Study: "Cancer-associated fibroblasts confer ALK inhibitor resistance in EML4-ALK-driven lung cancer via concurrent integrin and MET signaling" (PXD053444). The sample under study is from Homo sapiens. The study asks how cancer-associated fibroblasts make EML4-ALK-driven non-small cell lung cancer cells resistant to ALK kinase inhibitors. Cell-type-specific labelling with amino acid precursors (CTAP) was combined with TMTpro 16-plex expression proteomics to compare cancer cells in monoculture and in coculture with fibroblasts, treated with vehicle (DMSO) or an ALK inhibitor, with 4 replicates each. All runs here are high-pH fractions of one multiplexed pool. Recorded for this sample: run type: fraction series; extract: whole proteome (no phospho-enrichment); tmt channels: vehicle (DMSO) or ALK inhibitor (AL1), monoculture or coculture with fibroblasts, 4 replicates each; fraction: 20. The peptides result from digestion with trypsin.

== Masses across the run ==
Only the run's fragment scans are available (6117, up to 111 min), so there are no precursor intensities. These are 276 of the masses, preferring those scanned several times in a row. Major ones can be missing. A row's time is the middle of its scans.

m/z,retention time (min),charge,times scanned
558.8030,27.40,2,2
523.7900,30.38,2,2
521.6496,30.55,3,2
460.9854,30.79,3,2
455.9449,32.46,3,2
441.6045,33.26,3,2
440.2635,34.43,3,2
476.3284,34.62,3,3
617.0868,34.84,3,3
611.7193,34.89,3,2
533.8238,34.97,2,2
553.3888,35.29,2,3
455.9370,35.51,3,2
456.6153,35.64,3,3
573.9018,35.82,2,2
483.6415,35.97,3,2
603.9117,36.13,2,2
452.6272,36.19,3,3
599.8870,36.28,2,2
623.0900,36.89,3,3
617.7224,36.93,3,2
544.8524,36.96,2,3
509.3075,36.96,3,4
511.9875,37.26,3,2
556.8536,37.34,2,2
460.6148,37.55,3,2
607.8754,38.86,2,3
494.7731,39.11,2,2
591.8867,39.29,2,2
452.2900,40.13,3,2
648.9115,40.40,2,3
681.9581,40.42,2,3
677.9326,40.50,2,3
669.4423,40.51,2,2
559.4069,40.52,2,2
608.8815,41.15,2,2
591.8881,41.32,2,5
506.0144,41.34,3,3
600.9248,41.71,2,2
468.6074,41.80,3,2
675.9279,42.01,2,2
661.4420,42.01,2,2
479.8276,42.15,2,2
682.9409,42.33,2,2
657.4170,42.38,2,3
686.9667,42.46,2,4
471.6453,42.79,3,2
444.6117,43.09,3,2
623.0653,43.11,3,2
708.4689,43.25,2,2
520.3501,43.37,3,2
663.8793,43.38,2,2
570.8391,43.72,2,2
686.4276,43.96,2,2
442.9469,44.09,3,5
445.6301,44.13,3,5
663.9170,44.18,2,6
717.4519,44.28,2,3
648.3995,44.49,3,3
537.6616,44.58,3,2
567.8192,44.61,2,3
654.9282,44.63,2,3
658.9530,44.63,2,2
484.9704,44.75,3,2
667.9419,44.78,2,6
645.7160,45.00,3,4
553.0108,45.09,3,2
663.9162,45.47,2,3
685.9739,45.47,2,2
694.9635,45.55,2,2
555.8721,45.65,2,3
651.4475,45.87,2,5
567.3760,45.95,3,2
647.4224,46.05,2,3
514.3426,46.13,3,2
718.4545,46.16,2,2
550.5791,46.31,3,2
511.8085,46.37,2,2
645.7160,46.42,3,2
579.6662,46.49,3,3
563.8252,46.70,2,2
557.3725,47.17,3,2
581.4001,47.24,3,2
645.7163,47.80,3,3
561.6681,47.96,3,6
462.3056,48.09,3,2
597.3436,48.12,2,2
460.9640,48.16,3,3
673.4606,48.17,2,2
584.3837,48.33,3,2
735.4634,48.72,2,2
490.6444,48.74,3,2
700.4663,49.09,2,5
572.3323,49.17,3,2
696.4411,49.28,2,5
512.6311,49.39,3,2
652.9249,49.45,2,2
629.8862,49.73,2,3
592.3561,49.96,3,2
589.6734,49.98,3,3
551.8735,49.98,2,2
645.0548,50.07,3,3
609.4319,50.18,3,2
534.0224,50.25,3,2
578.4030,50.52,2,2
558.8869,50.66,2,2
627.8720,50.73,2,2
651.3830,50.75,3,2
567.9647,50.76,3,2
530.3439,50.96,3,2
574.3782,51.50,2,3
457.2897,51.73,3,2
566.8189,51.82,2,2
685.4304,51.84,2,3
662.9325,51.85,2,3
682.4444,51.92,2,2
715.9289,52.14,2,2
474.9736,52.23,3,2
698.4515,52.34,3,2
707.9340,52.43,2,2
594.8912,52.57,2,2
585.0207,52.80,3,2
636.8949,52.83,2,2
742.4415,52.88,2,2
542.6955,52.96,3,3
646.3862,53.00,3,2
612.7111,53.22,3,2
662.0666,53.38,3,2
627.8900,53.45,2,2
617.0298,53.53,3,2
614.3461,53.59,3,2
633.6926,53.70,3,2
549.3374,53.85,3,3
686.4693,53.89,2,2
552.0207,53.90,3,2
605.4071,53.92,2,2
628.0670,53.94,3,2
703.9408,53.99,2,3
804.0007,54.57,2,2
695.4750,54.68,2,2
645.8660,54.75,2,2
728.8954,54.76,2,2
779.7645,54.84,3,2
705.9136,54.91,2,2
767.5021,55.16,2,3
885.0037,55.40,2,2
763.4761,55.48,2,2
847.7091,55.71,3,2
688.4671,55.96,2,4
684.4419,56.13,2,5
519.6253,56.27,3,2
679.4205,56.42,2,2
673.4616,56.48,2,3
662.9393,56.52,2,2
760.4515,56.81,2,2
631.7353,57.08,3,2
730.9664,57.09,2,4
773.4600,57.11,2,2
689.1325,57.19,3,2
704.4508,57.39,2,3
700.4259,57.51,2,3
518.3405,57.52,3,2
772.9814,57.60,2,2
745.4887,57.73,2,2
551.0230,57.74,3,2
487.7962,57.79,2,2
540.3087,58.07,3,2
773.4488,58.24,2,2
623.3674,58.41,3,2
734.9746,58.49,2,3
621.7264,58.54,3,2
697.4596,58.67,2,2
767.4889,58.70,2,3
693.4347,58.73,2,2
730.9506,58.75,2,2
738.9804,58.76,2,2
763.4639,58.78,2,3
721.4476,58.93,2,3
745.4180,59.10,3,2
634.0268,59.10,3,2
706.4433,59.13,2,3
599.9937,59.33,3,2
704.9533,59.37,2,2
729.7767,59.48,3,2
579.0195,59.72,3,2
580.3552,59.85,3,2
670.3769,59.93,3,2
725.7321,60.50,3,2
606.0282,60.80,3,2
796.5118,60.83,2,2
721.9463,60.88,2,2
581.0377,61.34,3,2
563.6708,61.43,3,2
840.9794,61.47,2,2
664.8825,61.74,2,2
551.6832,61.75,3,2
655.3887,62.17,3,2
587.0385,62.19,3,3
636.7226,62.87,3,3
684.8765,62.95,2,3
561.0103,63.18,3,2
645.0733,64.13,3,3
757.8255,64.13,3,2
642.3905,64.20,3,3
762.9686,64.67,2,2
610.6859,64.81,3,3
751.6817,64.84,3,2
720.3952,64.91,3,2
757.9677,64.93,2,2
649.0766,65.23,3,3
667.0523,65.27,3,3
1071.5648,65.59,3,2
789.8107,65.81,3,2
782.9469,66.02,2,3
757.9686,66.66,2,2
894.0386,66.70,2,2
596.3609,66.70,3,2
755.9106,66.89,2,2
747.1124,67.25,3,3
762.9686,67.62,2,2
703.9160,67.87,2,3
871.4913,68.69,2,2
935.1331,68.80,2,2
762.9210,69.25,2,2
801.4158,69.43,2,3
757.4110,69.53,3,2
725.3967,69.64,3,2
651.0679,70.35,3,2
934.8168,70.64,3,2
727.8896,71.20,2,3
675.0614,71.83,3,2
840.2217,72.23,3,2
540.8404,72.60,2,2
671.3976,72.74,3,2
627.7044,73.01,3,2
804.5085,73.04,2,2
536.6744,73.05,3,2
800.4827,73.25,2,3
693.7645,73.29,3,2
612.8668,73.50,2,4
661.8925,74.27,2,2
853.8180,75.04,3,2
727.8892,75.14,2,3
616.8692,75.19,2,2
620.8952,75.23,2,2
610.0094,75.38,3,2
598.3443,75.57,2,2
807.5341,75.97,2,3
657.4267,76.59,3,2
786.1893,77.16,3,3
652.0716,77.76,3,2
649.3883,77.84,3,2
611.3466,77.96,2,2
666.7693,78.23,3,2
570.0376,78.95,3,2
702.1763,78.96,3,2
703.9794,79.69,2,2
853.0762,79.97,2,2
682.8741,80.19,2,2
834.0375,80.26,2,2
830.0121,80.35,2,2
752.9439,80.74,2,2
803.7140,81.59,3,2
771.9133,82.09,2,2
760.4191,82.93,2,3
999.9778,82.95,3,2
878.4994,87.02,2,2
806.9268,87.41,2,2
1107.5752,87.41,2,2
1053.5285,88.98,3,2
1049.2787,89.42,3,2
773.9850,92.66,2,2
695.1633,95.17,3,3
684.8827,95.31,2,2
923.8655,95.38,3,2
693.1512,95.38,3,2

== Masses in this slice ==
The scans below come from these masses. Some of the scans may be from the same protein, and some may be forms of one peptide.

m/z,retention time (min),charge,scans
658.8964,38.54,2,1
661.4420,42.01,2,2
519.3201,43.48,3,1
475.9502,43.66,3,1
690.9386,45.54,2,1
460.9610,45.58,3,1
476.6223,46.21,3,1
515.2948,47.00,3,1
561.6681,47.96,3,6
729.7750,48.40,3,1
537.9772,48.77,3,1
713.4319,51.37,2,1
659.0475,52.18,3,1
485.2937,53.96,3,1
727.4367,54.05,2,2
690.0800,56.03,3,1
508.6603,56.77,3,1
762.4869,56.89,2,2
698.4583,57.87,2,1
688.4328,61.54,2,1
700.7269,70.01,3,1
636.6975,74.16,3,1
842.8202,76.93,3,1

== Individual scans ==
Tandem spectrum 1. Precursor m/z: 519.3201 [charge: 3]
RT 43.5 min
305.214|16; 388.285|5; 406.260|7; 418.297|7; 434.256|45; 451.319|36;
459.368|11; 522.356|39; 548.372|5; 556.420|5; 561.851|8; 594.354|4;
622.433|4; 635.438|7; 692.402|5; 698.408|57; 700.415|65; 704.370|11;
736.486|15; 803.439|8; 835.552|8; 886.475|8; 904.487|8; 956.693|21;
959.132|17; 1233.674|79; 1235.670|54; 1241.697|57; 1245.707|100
Best candidate: [TMTpro]-EMRVTLAK[TMTpro], probability 0.99
What each peak is: tag ion (305.21); a1 (406.26); b1 (434.26); y1 (451.32); y2 (522.36); y7^2+ (561.85); y3 (635.44); b3-17 (704.37); y4 (736.49); b4-17 (803.44); y5 (835.55); b5-17 (904.49)

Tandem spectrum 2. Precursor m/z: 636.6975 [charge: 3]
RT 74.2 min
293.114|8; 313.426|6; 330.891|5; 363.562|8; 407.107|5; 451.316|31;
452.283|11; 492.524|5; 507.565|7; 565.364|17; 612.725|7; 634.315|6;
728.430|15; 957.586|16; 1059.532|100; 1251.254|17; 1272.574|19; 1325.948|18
Best candidate: [TMTpro]-FIYESDVLWK[TMTpro], probability 0.80
What each peak is: internal-YE (293.11); y1 (451.32); b1 (452.28); b2 (565.36); b3 (728.43); b6 (1059.53)

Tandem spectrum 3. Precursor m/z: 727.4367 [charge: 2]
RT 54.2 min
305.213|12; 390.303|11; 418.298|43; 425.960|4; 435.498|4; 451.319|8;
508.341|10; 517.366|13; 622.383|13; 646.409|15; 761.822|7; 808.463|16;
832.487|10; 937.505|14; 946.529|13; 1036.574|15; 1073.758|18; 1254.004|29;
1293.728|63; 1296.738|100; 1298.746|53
Best candidate: [TMTpro]-IVEWNGK[TMTpro], probability 0.99
What each peak is: tag ion (305.21); a1 (390.30); b1 (418.30); y1 (451.32); y2 (508.34); b2 (517.37); y3 (622.38); b3 (646.41); y4 (808.46); b4 (832.49); y5 (937.51); b5 (946.53); y6 (1036.57)

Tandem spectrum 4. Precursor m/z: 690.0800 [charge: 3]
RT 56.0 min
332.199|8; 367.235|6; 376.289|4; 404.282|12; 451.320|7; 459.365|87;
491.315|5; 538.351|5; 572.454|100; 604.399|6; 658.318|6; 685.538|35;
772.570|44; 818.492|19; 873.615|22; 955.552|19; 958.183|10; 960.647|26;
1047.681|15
Best candidate: [TMTpro]-VSLVDLAGSERVSK[TMTpro], probability 0.90
What each peak is: a1 (376.29); b1 (404.28); y1 (451.32); b2 (491.32); y2 (538.35); b3 (604.40); b5 (818.49)

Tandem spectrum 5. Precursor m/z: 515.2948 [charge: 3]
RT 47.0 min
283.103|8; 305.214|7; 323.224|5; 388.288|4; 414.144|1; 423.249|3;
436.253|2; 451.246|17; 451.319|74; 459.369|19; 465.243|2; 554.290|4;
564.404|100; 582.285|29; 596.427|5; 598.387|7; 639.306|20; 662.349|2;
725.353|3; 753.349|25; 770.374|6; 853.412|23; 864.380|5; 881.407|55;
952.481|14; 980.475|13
Best candidate: RFFMGNQVLK[TMTpro], probability 0.99
What each peak is: tag ion (305.21); a3 (423.25); b3 (451.25); y1 (451.32); a4 (554.29); y2 (564.40); b4 (582.29); b5 (639.31); a6 (725.35); b6 (753.35); a7 (853.41); b7-17 (864.38); b7 (881.41); a8 (952.48); b8 (980.48)

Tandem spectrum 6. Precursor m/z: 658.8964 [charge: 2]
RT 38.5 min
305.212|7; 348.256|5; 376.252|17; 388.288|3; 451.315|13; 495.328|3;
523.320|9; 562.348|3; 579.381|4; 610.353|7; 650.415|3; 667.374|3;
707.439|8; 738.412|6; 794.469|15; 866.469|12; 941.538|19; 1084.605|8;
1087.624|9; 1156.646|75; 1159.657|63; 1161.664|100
Best candidate: [TMTpro]-AFSGAQK[TMTpro], probability 0.99
What each peak is: a1 (348.26); b1 (376.25); y1 (451.32); a2 (495.33); b2 (523.32); y2-17 (562.35); y2 (579.38); b3 (610.35); y3 (650.42); b4 (667.37); y4 (707.44); b5 (738.41); y5 (794.47); b6 (866.47); y6 (941.54)

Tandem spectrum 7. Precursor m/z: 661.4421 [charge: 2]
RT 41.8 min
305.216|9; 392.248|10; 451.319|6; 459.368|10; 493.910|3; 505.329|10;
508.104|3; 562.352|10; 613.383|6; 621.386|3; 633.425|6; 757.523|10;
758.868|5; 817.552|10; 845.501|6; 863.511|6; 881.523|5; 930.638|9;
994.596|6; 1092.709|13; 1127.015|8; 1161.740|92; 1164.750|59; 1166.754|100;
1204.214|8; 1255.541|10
Best candidate: [TMTpro]-SIGVPIK[TMTpro], probability 0.60
What each peak is: tag ion (305.22); b1 (392.25); y1 (451.32); b2 (505.33); b3 (562.35); y5 (817.55); y6 (930.64)

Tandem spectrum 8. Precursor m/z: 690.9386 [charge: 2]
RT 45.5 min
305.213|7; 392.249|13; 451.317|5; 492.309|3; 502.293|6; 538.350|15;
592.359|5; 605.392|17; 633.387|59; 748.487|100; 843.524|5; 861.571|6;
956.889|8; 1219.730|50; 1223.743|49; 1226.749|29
Best candidate: [TMTpro]-SQIPLSK[TMTpro], probability 0.98
What each peak is: tag ion (305.21); b1 (392.25); y1 (451.32); a2 (492.31); b2-18 (502.29); y2 (538.35); a3 (605.39); b3 (633.39); y4 (748.49); b5 (843.52); y5 (861.57)

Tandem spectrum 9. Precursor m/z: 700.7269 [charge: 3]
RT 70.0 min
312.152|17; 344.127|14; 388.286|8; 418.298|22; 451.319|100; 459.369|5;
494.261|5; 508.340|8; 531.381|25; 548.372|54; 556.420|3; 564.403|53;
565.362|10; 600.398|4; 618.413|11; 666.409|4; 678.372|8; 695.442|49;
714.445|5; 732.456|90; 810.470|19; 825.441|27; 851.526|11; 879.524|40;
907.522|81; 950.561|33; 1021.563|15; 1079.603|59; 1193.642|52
Best candidate: [TMTpro]-ILSNFAENPDMLK[TMTpro], probability 0.99
What each peak is: internal-PDM (344.13); b1 (418.30); y1 (451.32); b2 (531.38); y2 (564.40); b3-18 (600.40); b3 (618.41); y3 (695.44); b4-18 (714.45); b4 (732.46); y4 (810.47); a5 (851.53); b5 (879.52); y5 (907.52); b6 (950.56); y6 (1021.56); b7 (1079.60); b8 (1193.64)

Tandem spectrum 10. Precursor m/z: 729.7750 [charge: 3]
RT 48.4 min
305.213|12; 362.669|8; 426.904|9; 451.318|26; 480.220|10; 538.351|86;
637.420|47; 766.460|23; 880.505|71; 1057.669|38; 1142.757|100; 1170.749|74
Best candidate: [TMTpro]-ERLAILGIHNEVSK[TMTpro], probability 0.99
What each peak is: tag ion (305.21); y1 (451.32); internal-HNEV (480.22); y2 (538.35); y3 (637.42); y4 (766.46); y5 (880.51); b7 (1057.67); a8 (1142.76); b8 (1170.75)

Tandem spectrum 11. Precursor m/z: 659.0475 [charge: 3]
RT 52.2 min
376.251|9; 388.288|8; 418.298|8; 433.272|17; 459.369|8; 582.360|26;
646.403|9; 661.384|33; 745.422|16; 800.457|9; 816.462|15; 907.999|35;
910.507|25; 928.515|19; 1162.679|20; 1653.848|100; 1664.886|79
Best candidate: [TMTpro]-QIDRQLTAYMK[TMTpro], probability 0.95
What each peak is: b1 (433.27); y2 (582.36); b3 (661.38); y3 (745.42); b4-17 (800.46); y4 (816.46); b5-17 (928.52)

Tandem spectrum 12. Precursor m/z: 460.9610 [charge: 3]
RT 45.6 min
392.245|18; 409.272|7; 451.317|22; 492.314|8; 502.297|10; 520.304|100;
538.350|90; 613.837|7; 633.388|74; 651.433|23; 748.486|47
The same neutral mass as scan 8, at another charge and at about the same time. Shared peaks include that scan's b1, b3, y1, y2 and y4.
Best candidate: [TMTpro]-SQIPLSK[TMTpro], probability 0.99
What each peak is: b1 (392.25); y1 (451.32); a2 (492.31); b2-18 (502.30); b2 (520.30); y2 (538.35); b3 (633.39); y3 (651.43); y4 (748.49)

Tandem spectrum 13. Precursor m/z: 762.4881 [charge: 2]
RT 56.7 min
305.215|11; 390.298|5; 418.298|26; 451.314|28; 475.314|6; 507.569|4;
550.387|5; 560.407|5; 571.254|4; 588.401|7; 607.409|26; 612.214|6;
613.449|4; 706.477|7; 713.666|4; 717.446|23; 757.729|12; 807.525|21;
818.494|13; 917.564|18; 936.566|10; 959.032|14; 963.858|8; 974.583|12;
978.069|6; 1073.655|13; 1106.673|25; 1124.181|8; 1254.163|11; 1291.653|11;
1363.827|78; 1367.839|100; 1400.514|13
Best candidate: [TMTpro]-IGLETVGVK[TMTpro], probability 0.99
What each peak is: tag ion (305.22); b1 (418.30); b2 (475.31); y2 (550.39); a3 (560.41); b3 (588.40); y3 (607.41); y4 (706.48); b4 (717.45); y5 (807.53); b5 (818.49); b6 (917.56); y6 (936.57); b7 (974.58); b8 (1073.66); y8 (1106.67)

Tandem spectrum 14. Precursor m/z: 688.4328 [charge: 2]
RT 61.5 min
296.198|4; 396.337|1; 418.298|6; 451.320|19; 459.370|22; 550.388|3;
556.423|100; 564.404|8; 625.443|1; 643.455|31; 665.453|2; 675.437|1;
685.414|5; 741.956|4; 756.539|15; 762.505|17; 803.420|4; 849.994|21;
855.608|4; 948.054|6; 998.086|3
Best candidate: unassigned

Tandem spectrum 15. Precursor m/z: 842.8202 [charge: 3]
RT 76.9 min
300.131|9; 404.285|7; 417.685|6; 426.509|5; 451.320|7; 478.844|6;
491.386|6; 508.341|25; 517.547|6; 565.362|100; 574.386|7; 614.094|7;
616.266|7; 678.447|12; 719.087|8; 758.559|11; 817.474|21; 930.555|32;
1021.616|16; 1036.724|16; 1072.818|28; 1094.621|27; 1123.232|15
Best candidate: [TMTpro]-VGLNELYNGQILETIGGK[TMTpro], probability 0.99
What each peak is: internal-NGQ (300.13); b1 (404.29); y1 (451.32); y2 (508.34); y3 (565.36); b3 (574.39); y4 (678.45); b5 (817.47); b6 (930.56); y7 (1021.62)

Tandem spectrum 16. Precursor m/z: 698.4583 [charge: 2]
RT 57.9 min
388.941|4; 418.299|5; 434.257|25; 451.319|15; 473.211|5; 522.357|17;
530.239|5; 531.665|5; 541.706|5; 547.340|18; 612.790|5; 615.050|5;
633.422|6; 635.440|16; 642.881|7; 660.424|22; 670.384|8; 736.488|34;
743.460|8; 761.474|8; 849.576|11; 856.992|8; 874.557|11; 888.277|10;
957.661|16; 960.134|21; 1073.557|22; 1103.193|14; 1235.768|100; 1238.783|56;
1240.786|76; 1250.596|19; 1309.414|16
Best candidate: [TMTpro]-ELITLAK[TMTpro], probability 0.99
What each peak is: b1 (434.26); y1 (451.32); y2 (522.36); b2 (547.34); y3 (635.44); b3 (660.42); y4 (736.49); b4-18 (743.46); b4 (761.47); y5 (849.58); b5 (874.56)

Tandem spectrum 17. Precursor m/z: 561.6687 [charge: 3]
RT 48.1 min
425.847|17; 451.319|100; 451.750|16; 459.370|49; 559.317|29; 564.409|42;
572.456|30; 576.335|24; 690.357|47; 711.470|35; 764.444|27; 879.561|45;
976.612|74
Best candidate: [TMTpro]-RDMPPAFIK[TMTpro], probability 0.99
What each peak is: y1 (451.32); b2-17 (559.32); b3-17 (690.36); y3 (711.47); y5 (879.56); y6 (976.61)

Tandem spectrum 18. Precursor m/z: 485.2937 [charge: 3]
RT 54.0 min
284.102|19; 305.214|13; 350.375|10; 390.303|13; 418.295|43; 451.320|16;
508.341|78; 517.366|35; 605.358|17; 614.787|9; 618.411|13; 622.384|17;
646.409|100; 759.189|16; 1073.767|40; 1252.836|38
The same neutral mass as scan 3, at another charge and at about the same time. Shared peaks include scan 3's b1, b2, b3, y1, y2 and y3.
Best candidate: [TMTpro]-IVEWNGK[TMTpro], probability 0.99
What each peak is: tag ion (305.21); a1 (390.30); b1 (418.30); y1 (451.32); y2 (508.34); b2 (517.37); y3-17 (605.36); a3 (618.41); y3 (622.38); b3 (646.41)

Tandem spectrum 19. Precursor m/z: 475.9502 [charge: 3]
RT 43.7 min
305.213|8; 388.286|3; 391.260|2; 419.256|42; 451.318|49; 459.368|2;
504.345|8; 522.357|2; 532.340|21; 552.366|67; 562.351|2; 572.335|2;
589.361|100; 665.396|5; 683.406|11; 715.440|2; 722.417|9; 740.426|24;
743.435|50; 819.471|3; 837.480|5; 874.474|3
Best candidate: [TMTpro]-NLGPGMTK[TMTpro], probability 0.99
What each peak is: tag ion (305.21); a1 (391.26); b1 (419.26); y1 (451.32); a2 (504.35); b2 (532.34); y2 (552.37); b3-17 (572.34); b3 (589.36); y3-18 (665.40); y3 (683.41); a5 (715.44); y4-18 (722.42); y4 (740.43); b5 (743.44); y5-18 (819.47); y5 (837.48); b6 (874.47)

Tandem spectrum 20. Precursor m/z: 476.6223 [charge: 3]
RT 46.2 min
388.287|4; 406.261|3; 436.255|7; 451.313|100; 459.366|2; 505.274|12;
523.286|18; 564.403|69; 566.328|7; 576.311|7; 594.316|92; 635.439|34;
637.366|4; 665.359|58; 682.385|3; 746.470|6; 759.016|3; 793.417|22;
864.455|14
Best candidate: [TMTpro]-MSAAQALK[TMTpro], probability 0.99
What each peak is: b1 (436.26); b2-18 (505.27); b2 (523.29); y2 (564.40); a3 (566.33); b3-18 (576.31); b3 (594.32); y3 (635.44); a4 (637.37); b4 (665.36); y4-17 (746.47); b5 (793.42); b6 (864.46)

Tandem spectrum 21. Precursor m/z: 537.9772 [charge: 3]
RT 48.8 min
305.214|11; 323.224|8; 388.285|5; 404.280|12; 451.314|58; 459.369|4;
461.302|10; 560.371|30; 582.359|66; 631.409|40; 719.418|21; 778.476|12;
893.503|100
Best candidate: [TMTpro]-VGVAFDHMK[TMTpro], probability 0.99
What each peak is: tag ion (305.21); b1 (404.28); y1 (451.31); b2 (461.30); b3 (560.37); y2 (582.36); b4 (631.41); y3 (719.42); b5 (778.48); b6 (893.50)

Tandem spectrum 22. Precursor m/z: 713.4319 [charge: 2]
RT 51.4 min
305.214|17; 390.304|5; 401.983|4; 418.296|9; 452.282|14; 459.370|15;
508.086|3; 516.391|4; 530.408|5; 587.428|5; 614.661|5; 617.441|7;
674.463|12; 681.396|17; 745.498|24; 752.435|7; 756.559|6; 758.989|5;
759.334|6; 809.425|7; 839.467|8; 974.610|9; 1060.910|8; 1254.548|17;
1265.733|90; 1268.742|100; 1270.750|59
Best candidate: unassigned

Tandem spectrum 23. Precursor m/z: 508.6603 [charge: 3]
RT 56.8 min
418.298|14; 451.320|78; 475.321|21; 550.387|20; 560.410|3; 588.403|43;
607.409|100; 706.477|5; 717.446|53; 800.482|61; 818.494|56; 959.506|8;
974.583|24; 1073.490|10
Same neutral mass as scan 13, in a different charge state and at about the same time. Recurring here: that scan's b2, b3, b4, b5, b7, y2, y3 and y4.
Best candidate: [TMTpro]-IGLETVGVK[TMTpro], probability 0.99
What each peak is: b1 (418.30); y1 (451.32); b2 (475.32); y2 (550.39); a3 (560.41); b3 (588.40); y3 (607.41); y4 (706.48); b4 (717.45); b5-18 (800.48); b5 (818.49); b7 (974.58)

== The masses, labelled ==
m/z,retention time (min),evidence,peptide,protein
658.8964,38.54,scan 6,[TMTpro]-AFSGAQK[TMTpro],ACTN1 (or a close relative)
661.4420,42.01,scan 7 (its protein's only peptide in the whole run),[TMTpro]-SIGVPIK[TMTpro] (uncertain),"SNRPD3, if the peptide is right (rests on one peptide)"
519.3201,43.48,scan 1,[TMTpro]-EMRVTLAK[TMTpro],DYNC1H1
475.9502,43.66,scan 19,[TMTpro]-NLGPGMTK[TMTpro],VCL
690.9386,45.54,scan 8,[TMTpro]-SQIPLSK[TMTpro],XRCC5
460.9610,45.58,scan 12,[TMTpro]-SQIPLSK[TMTpro],XRCC5
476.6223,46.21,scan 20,[TMTpro]-MSAAQALK[TMTpro],PLEC
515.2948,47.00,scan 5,RFFMGNQVLK[TMTpro],XRCC5
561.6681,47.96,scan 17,[TMTpro]-RDMPPAFIK[TMTpro],VCL
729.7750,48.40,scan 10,[TMTpro]-ERLAILGIHNEVSK[TMTpro],ACTN1
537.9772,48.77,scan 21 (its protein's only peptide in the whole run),[TMTpro]-VGVAFDHMK[TMTpro],ELAC2 (rests on one peptide)
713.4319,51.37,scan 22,unknown,-
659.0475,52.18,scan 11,[TMTpro]-QIDRQLTAYMK[TMTpro],DYNC1H1
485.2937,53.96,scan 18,[TMTpro]-IVEWNGK[TMTpro],SCARB2
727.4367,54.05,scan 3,[TMTpro]-IVEWNGK[TMTpro],SCARB2
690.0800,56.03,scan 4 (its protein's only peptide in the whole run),[TMTpro]-VSLVDLAGSERVSK[TMTpro],KIF13A (rests on one peptide)
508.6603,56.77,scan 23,[TMTpro]-IGLETVGVK[TMTpro],TXNRD1
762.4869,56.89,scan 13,[TMTpro]-IGLETVGVK[TMTpro],TXNRD1
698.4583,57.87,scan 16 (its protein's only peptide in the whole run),[TMTpro]-ELITLAK[TMTpro],UMPS (rests on one peptide)
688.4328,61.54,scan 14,unknown,-
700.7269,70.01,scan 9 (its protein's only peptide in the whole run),[TMTpro]-ILSNFAENPDMLK[TMTpro],ARMCX2 (rests on one peptide)
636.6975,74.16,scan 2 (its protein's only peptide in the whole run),[TMTpro]-FIYESDVLWK[TMTpro] (uncertain),"NMNAT1, if the peptide is right (rests on one peptide)"
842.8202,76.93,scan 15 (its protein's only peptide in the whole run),[TMTpro]-VGLNELYNGQILETIGGK[TMTpro],POSTN (rests on one peptide)

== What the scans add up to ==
- Scans 1 and 11: 2 peptides of Cytoplasmic dynein 1 heavy chain 1 (DYNC1H1, Q14204). These scans cover residues 653-663 and 1708-1715 of its 4646 residues.
- Scans 5, 8 and 12: 2 peptides of X-ray repair cross-complementing protein 5 (XRCC5, P13010). These scans cover residues 354-363 and 526-532 of its 732 residues.
- Scans 6 and 10: 2 peptides of Alpha-actinin-1 (ACTN1, P12814). These scans cover residues 248-254 and 564-577 of its 892 residues. 1 of the peptides could also come from a close relative.
- Scans 17 and 19: 2 peptides of Vinculin (VCL, P18206). These scans cover residues 72-80 and 163-170 of its 1134 residues.